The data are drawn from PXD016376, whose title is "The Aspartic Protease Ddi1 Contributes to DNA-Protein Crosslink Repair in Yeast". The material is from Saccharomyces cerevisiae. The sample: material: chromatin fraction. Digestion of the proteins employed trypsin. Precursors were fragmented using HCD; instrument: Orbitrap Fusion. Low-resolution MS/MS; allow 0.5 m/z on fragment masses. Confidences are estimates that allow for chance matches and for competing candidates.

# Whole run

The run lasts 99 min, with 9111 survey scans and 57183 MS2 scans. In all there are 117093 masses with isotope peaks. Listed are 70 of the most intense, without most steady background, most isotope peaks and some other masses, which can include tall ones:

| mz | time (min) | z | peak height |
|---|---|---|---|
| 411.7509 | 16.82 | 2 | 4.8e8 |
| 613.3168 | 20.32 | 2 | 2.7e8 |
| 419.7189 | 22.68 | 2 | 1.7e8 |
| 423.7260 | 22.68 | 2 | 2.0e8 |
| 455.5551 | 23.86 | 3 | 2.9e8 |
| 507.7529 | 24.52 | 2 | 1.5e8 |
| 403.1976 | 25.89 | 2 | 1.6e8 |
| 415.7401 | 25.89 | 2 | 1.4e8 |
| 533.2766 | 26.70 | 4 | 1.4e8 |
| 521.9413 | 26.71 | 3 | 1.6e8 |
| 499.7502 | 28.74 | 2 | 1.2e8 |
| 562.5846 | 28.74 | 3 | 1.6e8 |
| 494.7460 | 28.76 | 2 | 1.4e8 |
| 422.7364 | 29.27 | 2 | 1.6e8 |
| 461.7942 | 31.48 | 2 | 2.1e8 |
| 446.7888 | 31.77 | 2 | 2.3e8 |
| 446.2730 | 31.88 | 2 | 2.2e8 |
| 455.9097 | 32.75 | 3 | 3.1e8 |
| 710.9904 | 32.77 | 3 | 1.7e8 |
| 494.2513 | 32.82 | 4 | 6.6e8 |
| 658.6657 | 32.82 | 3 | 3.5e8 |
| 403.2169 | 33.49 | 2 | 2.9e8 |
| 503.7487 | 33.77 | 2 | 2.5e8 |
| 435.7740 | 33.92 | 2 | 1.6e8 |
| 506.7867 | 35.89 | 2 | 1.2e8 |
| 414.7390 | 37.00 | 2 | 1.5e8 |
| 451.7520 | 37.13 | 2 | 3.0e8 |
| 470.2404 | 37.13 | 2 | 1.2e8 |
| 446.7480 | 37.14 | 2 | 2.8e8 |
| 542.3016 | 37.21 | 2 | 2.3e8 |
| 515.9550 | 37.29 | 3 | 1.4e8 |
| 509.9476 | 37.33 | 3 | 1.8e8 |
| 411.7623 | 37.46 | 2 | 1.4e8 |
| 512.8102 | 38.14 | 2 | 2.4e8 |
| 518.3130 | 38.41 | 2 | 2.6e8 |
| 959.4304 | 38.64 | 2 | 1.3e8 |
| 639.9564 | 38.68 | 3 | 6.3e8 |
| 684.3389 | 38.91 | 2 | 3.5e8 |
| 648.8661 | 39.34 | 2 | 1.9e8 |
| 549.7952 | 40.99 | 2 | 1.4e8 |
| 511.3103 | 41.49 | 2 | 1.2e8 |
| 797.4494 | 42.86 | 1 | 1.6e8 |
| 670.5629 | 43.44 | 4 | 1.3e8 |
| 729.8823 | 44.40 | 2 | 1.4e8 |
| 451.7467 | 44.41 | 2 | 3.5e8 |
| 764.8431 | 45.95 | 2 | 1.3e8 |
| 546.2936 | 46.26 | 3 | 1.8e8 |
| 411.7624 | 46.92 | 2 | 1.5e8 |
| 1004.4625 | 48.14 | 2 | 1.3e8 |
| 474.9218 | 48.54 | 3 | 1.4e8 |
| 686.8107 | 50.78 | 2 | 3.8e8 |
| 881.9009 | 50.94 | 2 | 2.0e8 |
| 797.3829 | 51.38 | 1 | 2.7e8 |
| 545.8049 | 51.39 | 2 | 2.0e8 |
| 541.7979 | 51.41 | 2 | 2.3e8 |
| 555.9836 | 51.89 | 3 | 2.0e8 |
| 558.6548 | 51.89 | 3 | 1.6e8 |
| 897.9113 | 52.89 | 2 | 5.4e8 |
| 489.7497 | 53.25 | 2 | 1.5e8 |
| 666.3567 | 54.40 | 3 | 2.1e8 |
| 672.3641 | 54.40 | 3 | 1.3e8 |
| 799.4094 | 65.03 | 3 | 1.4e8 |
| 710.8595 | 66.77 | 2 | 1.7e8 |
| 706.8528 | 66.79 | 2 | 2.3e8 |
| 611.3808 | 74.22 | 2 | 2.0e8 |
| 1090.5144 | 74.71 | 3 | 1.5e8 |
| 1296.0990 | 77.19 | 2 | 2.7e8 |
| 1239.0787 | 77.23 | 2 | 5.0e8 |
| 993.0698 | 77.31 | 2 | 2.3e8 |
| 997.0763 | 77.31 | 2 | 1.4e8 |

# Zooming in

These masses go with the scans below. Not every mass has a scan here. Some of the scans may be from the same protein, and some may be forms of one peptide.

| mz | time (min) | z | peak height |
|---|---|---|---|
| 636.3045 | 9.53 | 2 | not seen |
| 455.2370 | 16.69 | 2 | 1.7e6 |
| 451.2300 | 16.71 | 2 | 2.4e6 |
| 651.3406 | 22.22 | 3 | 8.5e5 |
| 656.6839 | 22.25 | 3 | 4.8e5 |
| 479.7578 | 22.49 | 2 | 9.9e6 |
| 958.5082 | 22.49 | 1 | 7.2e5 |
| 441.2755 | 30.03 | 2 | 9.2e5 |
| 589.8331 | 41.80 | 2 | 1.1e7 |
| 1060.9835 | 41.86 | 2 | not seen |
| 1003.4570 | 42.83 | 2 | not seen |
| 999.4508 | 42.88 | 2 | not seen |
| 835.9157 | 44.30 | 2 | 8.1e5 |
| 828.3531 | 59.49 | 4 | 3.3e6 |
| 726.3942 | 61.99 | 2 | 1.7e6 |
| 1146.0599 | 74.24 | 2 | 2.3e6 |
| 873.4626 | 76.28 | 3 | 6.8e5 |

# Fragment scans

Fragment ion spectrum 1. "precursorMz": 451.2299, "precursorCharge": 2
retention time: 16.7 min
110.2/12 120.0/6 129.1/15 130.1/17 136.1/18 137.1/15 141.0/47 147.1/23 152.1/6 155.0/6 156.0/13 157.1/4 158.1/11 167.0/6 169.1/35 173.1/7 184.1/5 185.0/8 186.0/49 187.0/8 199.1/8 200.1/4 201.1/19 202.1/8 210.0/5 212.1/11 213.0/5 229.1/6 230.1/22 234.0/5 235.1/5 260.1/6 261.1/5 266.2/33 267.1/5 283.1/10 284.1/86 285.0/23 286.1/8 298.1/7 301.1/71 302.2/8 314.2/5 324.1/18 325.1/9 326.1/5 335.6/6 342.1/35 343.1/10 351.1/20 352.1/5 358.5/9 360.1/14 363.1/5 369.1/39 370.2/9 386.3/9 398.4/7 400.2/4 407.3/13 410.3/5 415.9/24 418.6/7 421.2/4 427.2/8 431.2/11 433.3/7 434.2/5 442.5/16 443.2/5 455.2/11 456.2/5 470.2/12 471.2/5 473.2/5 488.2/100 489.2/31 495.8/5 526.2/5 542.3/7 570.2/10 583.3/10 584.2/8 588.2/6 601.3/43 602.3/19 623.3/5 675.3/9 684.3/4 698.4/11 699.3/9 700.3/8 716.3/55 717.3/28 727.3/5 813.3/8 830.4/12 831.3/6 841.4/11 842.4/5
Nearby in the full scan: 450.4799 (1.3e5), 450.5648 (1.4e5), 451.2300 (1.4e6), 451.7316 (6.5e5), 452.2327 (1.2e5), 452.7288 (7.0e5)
Leading candidate: ANDIGFHK (very strong)
From: Small ribosomal subunit protein uS14B (RPS29B, P41058)
Ions assigned: 120.0 = immonium F; 129.1 = y1-H2O; 130.1 = y1-NH3; 147.1 = y1; 158.1 = a2; 169.1 = b2-NH3; 186.0 = b2; 266.2 = y2-H2O; 283.1 = b3-H2O; 284.1 = y2; 301.1 = b3 or y5++; 415.9 = y7++; 431.2 = y3; 488.2 = y4; 489.2 = y4 iso1; 601.3 = y5; 602.3 = y5 iso1; 716.3 = y6; 717.3 = y6 iso1; 727.3 = a7; 813.3 = y7-NH3; 830.4 = y7; 831.3 = y7 iso1

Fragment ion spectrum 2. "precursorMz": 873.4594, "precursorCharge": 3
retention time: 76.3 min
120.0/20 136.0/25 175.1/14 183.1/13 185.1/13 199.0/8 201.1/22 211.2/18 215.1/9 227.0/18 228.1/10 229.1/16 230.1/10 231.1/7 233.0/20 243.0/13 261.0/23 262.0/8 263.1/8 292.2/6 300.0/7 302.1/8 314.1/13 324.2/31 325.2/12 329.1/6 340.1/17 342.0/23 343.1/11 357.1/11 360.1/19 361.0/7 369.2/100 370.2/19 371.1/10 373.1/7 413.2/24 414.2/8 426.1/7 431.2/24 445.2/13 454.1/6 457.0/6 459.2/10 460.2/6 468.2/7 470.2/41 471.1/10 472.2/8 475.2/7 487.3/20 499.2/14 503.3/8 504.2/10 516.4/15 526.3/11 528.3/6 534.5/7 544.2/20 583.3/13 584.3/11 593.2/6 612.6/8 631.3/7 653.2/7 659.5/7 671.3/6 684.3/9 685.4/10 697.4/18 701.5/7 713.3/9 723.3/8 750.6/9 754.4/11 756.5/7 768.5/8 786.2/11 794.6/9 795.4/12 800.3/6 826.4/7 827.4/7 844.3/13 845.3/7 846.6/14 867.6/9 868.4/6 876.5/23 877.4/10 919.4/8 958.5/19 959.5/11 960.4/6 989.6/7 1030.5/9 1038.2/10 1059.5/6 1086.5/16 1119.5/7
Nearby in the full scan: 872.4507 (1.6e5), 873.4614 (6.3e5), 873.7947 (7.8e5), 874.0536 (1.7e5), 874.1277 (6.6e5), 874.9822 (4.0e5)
Leading candidate: EMVALPLLYPELYQNFNITPPR (very strong)
From: ATPase histone chaperone YTA7 (YTA7, P40340)
Ions assigned: 120.0 = immonium F; 136.0 = immonium Y; 175.1 = y1; 185.1 = y3++; 233.0 = a2; 243.0 = b2-H2O; 261.0 = b2; 292.2 = y5++; 360.1 = b3; 361.0 = b3 iso1; 369.2 = y3; 370.2 = y3 iso1; 413.2 = b4-H2O; 414.2 = b4-H2O iso1; 431.2 = b4; 470.2 = y4; 471.1 = y4 iso1; 544.2 = b5; 583.3 = y5; 685.4 = b12++; 697.4 = y6; 754.4 = b7; 795.4 = y13++; 826.4 = y7-H2O; 844.3 = y7; 845.3 = y7 iso1; 876.5 = y14++; 958.5 = y8; 959.5 = y8 iso1; 989.6 = y16++; 1030.5 = b9; 1038.2 = y17++; 1086.5 = y9

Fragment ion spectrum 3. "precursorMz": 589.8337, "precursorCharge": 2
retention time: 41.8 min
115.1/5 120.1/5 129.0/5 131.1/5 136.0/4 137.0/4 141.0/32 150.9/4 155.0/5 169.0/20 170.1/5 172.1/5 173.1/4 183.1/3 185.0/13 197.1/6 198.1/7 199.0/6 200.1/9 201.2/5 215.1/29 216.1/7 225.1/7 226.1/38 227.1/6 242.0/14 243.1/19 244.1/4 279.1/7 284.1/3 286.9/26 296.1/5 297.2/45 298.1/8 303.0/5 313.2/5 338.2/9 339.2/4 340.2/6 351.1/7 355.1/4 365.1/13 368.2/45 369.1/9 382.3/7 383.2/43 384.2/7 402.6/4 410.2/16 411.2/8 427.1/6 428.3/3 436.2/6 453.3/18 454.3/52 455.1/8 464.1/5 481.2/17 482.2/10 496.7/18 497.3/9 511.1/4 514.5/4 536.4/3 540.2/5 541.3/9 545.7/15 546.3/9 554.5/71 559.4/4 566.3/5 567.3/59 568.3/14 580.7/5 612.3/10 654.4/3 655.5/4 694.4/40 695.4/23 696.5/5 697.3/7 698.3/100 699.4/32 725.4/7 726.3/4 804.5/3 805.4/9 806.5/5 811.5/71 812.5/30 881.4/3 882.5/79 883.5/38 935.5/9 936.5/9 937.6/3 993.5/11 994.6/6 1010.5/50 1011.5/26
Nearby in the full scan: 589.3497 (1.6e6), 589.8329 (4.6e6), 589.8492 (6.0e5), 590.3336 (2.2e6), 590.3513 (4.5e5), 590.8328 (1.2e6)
Leading candidate: none found

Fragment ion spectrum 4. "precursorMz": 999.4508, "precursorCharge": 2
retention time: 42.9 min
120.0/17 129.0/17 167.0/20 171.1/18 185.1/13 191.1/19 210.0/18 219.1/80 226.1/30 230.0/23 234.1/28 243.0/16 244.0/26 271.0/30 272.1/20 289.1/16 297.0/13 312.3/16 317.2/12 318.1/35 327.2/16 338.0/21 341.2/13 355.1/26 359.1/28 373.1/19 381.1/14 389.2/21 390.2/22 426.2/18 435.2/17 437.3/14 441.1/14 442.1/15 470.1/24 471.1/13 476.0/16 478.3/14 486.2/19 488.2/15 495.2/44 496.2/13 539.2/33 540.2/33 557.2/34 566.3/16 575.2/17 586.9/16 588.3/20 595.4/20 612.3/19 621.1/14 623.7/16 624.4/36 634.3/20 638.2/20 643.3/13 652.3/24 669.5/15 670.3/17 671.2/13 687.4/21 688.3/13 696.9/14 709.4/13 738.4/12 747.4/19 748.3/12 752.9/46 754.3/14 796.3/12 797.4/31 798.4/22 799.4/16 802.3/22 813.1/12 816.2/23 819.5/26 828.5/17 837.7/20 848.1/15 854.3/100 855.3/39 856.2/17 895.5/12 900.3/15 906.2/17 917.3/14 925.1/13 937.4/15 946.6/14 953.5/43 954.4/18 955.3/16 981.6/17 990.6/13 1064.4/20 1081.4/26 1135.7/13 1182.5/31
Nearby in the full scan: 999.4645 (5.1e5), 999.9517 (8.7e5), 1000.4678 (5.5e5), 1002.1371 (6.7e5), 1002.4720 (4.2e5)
Leading candidate: ENEDSLQTQVTEENFSK (very strong)
From: ATPase histone chaperone YTA7 (YTA7, P40340)
Ions assigned: 120.0 = immonium F; 129.0 = y1-H2O; 226.1 = b2-H2O; 234.1 = y2; 244.0 = b2; 355.1 = b3-H2O; 373.1 = b3; 381.1 = y3; 470.1 = b4-H2O; 488.2 = b4; 495.2 = y4; 496.2 = y4 iso1; 557.2 = b5-H2O; 575.2 = b5; 624.4 = y5; 670.3 = b6-H2O; 816.2 = b7; 854.3 = y7; 855.3 = y7 iso1; 900.3 = b8-NH3; 917.3 = b8; 953.5 = y8; 954.4 = y8 iso1; 990.6 = parent-H2O++; 1064.4 = y9-NH3; 1081.4 = y9; 1182.5 = y10

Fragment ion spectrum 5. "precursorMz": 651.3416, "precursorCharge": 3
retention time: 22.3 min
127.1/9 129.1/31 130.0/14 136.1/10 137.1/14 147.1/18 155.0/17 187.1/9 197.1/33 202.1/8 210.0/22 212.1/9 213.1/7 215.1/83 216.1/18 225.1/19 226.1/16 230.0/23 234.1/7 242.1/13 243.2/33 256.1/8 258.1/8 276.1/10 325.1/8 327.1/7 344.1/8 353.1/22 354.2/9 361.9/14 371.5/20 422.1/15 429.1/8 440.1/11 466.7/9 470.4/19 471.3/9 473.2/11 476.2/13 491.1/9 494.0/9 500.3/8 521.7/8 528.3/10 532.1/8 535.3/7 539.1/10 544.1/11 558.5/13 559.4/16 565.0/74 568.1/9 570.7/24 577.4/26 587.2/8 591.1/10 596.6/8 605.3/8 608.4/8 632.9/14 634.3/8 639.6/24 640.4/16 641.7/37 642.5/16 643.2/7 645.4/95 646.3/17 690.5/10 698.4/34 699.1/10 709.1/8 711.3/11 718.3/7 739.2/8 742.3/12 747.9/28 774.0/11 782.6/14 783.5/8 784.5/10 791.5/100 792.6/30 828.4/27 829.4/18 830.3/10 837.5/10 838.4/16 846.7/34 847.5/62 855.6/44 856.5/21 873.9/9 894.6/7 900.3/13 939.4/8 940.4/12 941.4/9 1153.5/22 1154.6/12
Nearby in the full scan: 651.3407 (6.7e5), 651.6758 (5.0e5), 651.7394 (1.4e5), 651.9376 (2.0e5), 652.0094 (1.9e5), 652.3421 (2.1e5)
Leading candidate: EIQSVNKPNSLHETVEK (very strong)
From: ATPase histone chaperone YTA7 (YTA7, P40340)
Ions assigned: 129.1 = y1-H2O; 147.1 = y1; 215.1 = a2; 225.1 = b2-H2O; 243.2 = b2; 258.1 = y2-H2O; 276.1 = y2; 476.2 = y4; 577.4 = y10++; 605.3 = y5; 608.4 = y16+++; 641.7 = y11++; 645.4 = parent-H2O+++; 698.4 = y12++; 739.2 = b13++ or y13-H2O++; 742.3 = y6; 747.9 = y13++; 791.5 = y14++; 837.5 = y7-H2O; 846.7 = y15-H2O++; 855.6 = y7 or y15++; 894.6 = b16-H2O++; 1153.5 = y10; 1154.6 = y10 iso1

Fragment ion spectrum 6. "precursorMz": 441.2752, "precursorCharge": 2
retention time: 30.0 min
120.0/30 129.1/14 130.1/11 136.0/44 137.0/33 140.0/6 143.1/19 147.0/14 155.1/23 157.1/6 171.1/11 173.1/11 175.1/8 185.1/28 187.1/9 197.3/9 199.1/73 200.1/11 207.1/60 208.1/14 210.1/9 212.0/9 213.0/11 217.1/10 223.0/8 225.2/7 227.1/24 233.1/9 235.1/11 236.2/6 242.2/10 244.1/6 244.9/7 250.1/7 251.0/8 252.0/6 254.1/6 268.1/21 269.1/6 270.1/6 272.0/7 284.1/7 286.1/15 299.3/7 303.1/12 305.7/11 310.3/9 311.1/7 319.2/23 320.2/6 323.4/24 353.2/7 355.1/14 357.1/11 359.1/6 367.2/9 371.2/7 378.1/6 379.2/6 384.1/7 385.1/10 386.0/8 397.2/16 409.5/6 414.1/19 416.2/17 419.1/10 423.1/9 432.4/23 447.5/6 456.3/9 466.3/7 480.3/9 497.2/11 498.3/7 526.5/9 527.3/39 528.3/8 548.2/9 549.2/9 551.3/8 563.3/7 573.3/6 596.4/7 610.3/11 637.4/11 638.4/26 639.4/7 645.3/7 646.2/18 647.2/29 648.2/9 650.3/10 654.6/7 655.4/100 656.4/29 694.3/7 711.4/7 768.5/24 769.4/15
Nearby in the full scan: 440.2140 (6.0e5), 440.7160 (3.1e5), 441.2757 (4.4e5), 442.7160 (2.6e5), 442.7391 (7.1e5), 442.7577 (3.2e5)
Leading candidate: ILQIQTR(+10) (very strong)
From: ATPase histone chaperone YTA7 (YTA7, P40340)
Ions assigned: 185.1 = y1; 199.1 = a2; 227.1 = b2; 268.1 = y2-H2O; 286.1 = y2; 355.1 = b3; 397.2 = y3-NH3; 414.1 = y3; 432.4 = parent-H2O++; 527.3 = y4; 528.3 = y4 iso1; 596.4 = b5; 637.4 = y5-H2O; 638.4 = y5-NH3; 639.4 = y5-NH3 iso1; 655.4 = y5; 656.4 = y5 iso1; 768.5 = y6; 769.4 = y6 iso1

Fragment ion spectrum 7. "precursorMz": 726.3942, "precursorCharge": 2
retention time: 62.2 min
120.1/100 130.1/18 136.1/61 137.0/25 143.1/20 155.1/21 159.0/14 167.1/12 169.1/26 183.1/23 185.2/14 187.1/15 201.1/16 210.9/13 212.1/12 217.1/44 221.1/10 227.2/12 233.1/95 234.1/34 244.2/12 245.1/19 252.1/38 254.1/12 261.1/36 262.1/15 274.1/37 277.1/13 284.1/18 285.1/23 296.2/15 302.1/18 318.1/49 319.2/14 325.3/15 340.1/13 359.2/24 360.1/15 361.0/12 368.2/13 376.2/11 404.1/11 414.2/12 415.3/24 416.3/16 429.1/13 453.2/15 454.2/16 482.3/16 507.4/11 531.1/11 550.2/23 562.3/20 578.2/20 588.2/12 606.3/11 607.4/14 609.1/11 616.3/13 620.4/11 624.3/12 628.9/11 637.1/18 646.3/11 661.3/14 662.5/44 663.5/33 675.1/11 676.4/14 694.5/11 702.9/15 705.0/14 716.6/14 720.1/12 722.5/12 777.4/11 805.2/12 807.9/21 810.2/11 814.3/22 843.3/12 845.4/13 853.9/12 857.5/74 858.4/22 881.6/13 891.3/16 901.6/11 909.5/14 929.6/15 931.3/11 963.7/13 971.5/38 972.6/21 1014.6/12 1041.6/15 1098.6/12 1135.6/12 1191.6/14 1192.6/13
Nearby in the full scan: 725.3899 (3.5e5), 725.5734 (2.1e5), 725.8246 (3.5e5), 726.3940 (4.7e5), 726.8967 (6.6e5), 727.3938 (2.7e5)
Leading candidate: LFGYNPVVFYPK(+8) (very strong)
From: NAD(P)H-hydrate epimerase (NNR1, P40165)
Ions assigned: 120.1 = immonium F; 136.1 = immonium Y; 155.1 = y1; 233.1 = a2; 252.1 = y2; 261.1 = b2; 318.1 = b3; 415.3 = y3; 453.2 = a4; 562.3 = y4; 578.2 = b5-NH3; 857.5 = y7; 858.4 = y7 iso1; 971.5 = y8; 972.6 = y8 iso1; 1191.6 = y10; 1192.6 = y10 iso1

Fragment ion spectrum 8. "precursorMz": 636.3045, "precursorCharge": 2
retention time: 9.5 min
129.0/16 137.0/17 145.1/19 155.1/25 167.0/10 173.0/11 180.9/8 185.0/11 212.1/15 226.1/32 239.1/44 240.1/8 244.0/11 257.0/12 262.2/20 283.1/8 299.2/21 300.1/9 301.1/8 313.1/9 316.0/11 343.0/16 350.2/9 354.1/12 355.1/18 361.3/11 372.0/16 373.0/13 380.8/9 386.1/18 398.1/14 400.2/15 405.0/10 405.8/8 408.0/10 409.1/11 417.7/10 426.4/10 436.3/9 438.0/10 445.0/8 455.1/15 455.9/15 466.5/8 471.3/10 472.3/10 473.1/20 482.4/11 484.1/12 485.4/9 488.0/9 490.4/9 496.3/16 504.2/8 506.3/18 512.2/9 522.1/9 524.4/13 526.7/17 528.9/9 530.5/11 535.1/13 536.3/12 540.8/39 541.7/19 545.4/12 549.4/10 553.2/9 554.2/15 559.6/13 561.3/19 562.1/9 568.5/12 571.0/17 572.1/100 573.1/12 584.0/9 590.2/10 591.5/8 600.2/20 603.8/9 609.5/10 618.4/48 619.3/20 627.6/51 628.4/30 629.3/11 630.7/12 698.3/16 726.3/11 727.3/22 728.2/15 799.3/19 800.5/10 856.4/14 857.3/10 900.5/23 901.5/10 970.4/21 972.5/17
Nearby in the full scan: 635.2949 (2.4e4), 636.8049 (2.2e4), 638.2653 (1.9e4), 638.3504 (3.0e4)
Leading candidate: ENQTTHYVGGR(+10) (very strong)
From: NAD(P)H-hydrate epimerase (NNR1, P40165)
Ions assigned: 185.0 = y1; 226.1 = b2-H2O; 244.0 = b2; 299.2 = y3; 354.1 = b3-H2O; 355.1 = b3-NH3; 372.0 = b3; 398.1 = y4; 455.1 = b4-H2O; 473.1 = b4; 561.3 = y5; 572.1 = y10++; 627.6 = parent-H2O++; 698.3 = y6; 799.3 = y7; 800.5 = y7 iso1; 900.5 = y8; 901.5 = y8 iso1

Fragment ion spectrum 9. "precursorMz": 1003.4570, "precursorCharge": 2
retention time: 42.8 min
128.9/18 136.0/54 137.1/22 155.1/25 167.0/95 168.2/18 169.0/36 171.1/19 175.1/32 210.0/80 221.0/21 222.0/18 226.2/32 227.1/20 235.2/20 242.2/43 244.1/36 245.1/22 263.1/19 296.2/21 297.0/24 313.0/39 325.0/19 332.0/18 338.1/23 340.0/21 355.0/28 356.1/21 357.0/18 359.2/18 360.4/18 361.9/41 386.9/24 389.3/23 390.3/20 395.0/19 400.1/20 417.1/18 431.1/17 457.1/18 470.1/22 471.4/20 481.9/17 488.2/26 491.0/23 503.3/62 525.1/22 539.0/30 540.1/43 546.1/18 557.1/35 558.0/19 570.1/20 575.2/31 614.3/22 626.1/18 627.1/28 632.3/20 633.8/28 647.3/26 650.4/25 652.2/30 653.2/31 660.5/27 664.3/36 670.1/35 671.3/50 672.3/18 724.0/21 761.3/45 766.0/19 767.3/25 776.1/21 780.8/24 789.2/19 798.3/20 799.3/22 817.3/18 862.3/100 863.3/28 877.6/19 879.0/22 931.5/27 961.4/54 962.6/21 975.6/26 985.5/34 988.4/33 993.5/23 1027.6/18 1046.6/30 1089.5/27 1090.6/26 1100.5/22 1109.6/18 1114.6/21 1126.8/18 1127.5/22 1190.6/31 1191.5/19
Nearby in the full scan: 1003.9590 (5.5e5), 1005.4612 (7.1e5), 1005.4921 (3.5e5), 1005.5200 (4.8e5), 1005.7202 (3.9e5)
Relative to scan 4, this peptide measures about 8.01 Da heavier. The peaks in common include that scan's b2, b4 and b5. Moved by the same mass: scan 4's y2 to 242.2, y3 to 389.3, y4 to 503.3, y5 to 632.3, y7 to 862.3.
Leading candidate: ENEDSLQTQVTEENFSK(+8) (very strong)
From: ATPase histone chaperone YTA7 (YTA7, P40340)
Ions assigned: 155.1 = y1; 226.2 = b2-H2O; 242.2 = y2; 244.1 = b2; 389.3 = y3; 470.1 = b4-H2O; 488.2 = b4; 503.3 = y4; 557.1 = b5-H2O; 575.2 = b5; 614.3 = y5-H2O; 632.3 = y5; 671.3 = b6-NH3; 672.3 = b6-NH3 iso1; 761.3 = y6; 798.3 = b7-H2O; 799.3 = b7-NH3; 817.3 = y14++; 862.3 = y7; 863.3 = y7 iso1; 961.4 = y8; 1089.5 = y9; 1127.5 = b10-NH3; 1190.6 = y10; 1191.5 = y10 iso1

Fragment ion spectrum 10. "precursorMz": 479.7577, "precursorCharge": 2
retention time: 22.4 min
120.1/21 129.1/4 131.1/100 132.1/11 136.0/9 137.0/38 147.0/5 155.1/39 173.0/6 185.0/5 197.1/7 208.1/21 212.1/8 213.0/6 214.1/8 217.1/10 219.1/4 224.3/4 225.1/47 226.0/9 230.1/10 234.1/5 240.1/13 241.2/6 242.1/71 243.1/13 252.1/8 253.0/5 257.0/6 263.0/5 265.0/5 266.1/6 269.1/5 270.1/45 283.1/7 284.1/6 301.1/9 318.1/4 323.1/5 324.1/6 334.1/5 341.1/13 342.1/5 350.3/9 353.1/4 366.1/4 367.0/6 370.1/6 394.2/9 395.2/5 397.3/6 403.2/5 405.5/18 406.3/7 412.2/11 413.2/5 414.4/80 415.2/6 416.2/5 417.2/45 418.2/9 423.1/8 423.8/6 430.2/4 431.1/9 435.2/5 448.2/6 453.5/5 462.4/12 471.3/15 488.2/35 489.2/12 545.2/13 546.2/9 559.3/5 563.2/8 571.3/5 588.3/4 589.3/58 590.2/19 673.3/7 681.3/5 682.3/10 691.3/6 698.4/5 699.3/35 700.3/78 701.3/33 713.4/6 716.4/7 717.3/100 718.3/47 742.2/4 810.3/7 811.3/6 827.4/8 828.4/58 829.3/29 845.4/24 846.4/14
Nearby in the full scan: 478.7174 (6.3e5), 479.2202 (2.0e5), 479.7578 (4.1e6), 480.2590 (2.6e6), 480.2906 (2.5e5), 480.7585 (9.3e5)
Leading candidate: LQQTAFDK(+8) (very strong)
From: Translationally-controlled tumor protein homolog (TMA19, P35691)
Ions assigned: 120.1 = immonium F; 137.0 = y1-H2O; 155.1 = y1; 214.1 = a2; 225.1 = b2-NH3; 242.1 = b2; 252.1 = y2-H2O; 270.1 = y2; 353.1 = b3-NH3; 370.1 = b3; 417.2 = y3; 418.2 = y3 iso1; 488.2 = y4; 489.2 = y4 iso1; 571.3 = y5-H2O; 589.3 = y5; 590.2 = y5 iso1; 717.3 = y6; 718.3 = y6 iso1; 827.4 = y7-H2O; 845.4 = y7; 846.4 = y7 iso1

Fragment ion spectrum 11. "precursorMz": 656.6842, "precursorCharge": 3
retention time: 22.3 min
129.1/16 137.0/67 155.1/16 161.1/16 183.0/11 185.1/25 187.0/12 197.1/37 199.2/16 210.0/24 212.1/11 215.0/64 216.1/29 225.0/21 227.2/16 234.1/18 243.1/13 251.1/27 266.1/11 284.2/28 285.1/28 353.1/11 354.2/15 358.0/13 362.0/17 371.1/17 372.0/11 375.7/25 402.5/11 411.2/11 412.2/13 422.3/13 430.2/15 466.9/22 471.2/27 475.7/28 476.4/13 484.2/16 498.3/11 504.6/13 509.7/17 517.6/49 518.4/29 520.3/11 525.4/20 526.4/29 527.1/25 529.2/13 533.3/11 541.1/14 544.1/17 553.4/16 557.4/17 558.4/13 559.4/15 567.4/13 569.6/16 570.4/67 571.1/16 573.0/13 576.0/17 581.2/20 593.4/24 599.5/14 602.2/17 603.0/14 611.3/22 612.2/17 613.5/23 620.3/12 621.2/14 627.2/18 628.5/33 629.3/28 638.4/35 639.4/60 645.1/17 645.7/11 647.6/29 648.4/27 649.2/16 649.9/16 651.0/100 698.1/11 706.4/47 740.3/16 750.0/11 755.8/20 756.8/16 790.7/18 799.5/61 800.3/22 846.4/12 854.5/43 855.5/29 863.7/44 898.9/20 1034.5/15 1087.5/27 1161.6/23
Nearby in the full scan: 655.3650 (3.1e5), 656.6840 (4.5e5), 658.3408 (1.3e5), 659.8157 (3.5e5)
Against scan 5, this peptide measures about 16.03 Da heavier. Recurring here: that scan's b2. Shifted by that mass, divided by the ion's charge: that scan's y12++ to 706.4, y13++ to 755.8, y14++ to 799.5.
Leading candidate: EIQSVNK(+8)PNSLHETVEK(+8) (very strong)
From: ATPase histone chaperone YTA7 (YTA7, P40340)
Ions assigned: 137.0 = y1-H2O; 155.1 = y1; 215.0 = a2; 243.1 = b2; 284.2 = y2; 354.2 = b3-NH3; 371.1 = b3; 475.7 = y8++; 484.2 = y4; 509.7 = b9++; 553.4 = b10++; 557.4 = b5; 581.2 = y10++; 613.5 = y5; 651.0 = parent-H2O+++; 706.4 = y12++; 755.8 = y13++; 799.5 = y14++; 863.7 = y15++ or y7; 1161.6 = y10

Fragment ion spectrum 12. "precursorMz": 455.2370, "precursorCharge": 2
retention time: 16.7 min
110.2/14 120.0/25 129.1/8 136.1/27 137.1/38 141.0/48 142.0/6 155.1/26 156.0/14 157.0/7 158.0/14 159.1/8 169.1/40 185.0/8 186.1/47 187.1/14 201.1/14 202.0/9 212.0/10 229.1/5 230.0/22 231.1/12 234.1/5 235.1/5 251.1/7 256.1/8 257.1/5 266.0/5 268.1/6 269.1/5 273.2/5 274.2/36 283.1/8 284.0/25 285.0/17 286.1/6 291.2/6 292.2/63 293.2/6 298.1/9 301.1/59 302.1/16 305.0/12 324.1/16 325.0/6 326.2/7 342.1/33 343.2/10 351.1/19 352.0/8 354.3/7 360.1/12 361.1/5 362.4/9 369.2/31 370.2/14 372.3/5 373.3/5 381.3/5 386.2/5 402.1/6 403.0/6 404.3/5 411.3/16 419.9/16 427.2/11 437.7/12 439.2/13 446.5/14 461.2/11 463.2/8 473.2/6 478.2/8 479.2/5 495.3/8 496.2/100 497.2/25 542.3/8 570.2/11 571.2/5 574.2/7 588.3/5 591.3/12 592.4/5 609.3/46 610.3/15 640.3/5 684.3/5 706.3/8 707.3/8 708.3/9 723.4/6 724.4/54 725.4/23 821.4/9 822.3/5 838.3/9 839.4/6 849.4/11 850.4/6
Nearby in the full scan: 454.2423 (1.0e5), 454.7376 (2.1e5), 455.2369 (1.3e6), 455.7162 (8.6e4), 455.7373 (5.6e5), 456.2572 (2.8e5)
Against scan 1, the neutral mass is about 8.01 Da heavier. The peaks in common include scan 1's b2. Shifted by that mass: that scan's y1 to 155.1, y2 to 292.2, y3 to 439.2, y4 to 496.2, y5 to 609.3.
Leading candidate: ANDIGFHK(+8) (very strong)
From: Small ribosomal subunit protein uS14B (RPS29B, P41058)
Ions assigned: 120.0 = immonium F; 137.1 = y1-H2O; 155.1 = y1; 158.0 = a2; 169.1 = b2-NH3; 186.1 = b2; 273.2 = a3; 274.2 = y2-H2O; 283.1 = b3-H2O; 284.0 = b3-NH3; 292.2 = y2; 301.1 = b3; 386.2 = a4; 419.9 = y7++; 439.2 = y3; 496.2 = y4; 497.2 = y4 iso1; 609.3 = y5; 610.3 = y5 iso1; 706.3 = y6-H2O; 707.3 = y6-NH3; 724.4 = y6; 725.4 = y6 iso1; 821.4 = y7-NH3; 822.3 = y7-NH3 iso1; 838.3 = y7; 839.4 = y7 iso1

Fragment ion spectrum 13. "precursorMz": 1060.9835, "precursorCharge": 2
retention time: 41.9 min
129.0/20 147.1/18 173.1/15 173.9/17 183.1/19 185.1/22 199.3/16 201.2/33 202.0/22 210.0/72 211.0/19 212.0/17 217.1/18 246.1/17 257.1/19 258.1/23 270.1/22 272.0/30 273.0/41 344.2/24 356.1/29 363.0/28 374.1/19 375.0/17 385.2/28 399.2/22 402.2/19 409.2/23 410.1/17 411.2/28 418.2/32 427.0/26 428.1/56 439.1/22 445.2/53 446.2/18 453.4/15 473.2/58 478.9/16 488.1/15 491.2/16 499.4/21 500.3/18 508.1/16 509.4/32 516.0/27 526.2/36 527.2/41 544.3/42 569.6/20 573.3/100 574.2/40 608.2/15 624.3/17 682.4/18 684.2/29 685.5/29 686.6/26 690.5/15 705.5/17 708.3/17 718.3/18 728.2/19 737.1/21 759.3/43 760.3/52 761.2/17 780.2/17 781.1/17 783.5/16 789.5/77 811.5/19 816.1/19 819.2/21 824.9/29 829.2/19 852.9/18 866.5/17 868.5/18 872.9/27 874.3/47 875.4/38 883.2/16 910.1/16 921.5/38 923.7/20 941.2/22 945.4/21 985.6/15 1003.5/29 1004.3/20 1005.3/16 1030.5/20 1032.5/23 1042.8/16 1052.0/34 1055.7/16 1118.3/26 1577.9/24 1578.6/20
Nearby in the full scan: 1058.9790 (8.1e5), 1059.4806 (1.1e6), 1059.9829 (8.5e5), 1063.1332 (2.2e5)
Leading candidate: VTSNAAPTNFDEN(deam)GEPLSEK (strong)
From: ATPase histone chaperone YTA7 (YTA7, P40340)
Ions assigned: 129.0 = y1-H2O; 147.1 = y1; 173.1 = a2; 183.1 = b2-H2O; 201.2 = b2; 258.1 = y2-H2O; 270.1 = b3-H2O; 363.0 = y3; 385.2 = b4-NH3; 402.2 = b4; 445.2 = a5; 473.2 = b5; 526.2 = b6-H2O; 527.2 = b6-NH3; 544.3 = b6; 573.3 = y5; 574.2 = y5 iso1; 624.3 = b7-NH3; 690.5 = y12++; 759.3 = y7; 789.5 = y14++; 824.9 = y15++; 874.3 = y8; 1003.5 = b10 or y9; 1052.0 = parent-H2O++; 1118.3 = y10 or b11

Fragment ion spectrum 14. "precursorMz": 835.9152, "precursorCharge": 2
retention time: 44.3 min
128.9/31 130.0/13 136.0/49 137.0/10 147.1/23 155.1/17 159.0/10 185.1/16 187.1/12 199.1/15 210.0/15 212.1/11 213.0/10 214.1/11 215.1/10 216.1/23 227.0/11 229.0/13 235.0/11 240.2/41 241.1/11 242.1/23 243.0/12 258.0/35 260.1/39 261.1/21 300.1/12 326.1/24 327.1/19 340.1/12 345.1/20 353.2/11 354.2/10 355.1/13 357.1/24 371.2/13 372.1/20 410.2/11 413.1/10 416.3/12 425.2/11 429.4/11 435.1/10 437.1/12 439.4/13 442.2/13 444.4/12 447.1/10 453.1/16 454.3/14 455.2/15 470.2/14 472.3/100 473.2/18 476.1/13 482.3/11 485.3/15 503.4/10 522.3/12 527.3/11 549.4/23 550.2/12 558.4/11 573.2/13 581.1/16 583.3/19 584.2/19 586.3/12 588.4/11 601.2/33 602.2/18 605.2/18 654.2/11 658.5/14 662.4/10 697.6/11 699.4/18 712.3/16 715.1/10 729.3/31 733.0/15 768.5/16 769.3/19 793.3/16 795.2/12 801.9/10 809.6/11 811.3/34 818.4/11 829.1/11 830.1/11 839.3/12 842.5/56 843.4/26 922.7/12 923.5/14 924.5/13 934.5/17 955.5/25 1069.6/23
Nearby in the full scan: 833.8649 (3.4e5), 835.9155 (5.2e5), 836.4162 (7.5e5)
Leading candidate: EQSQENILQEPDLK (very strong)
From: ATPase histone chaperone YTA7 (YTA7, P40340)
Ions assigned: 147.1 = y1; 240.2 = b2-H2O; 242.1 = y2-H2O; 258.0 = b2; 260.1 = y2; 345.1 = b3; 455.2 = b4-H2O; 472.3 = y4; 583.3 = y5-H2O; 584.2 = b5-H2O; 601.2 = y5; 602.2 = b5; 712.3 = y6-NH3; 729.3 = y6; 811.3 = b7-H2O; 842.5 = y7; 843.4 = y7 iso1; 955.5 = y8; 1069.6 = y9

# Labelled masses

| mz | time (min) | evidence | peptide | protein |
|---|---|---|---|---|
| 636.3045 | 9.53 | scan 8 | ENQTTHYVGGR(+10) | NNR1 |
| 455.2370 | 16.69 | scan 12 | ANDIGFHK(+8) | RPS29B |
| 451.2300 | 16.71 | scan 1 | ANDIGFHK | RPS29B |
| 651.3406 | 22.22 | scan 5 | EIQSVNKPNSLHETVEK | YTA7 |
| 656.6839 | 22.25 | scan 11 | EIQSVNK(+8)PNSLHETVEK(+8) | YTA7 |
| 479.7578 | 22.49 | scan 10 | LQQTAFDK(+8) | TMA19 |
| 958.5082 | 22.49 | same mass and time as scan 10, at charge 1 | LQQTAFDK(+8) | TMA19 |
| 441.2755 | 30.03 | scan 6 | ILQIQTR(+10) | YTA7 |
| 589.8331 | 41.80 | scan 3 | unknown | - |
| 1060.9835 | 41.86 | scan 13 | VTSNAAPTNFDEN(deam)GEPLSEK | YTA7 |
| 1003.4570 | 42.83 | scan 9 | ENEDSLQTQVTEENFSK(+8) | YTA7 |
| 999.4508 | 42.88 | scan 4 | ENEDSLQTQVTEENFSK | YTA7 |
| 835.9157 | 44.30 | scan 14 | EQSQENILQEPDLK | YTA7 |
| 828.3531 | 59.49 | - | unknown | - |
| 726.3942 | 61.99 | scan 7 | LFGYNPVVFYPK(+8) | NNR1 |
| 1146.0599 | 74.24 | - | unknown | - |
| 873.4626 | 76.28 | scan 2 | EMVALPLLYPELYQNFNITPPR | YTA7 |

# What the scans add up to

- Scans 2, 4, 5, 6, 9, 11, 13 and 14: 6 peptides of ATPase histone chaperone YTA7 (YTA7, P40340). These scans cover residues 427-448, 594-600, 939-958, 1140-1153, 1252-1268 and 1281-1297 of its 1379 residues.
- Scans 7 and 8: 2 peptides of NAD(P)H-hydrate epimerase (NNR1, P40165). These scans cover residues 83-94 and 210-220 of its 246 residues.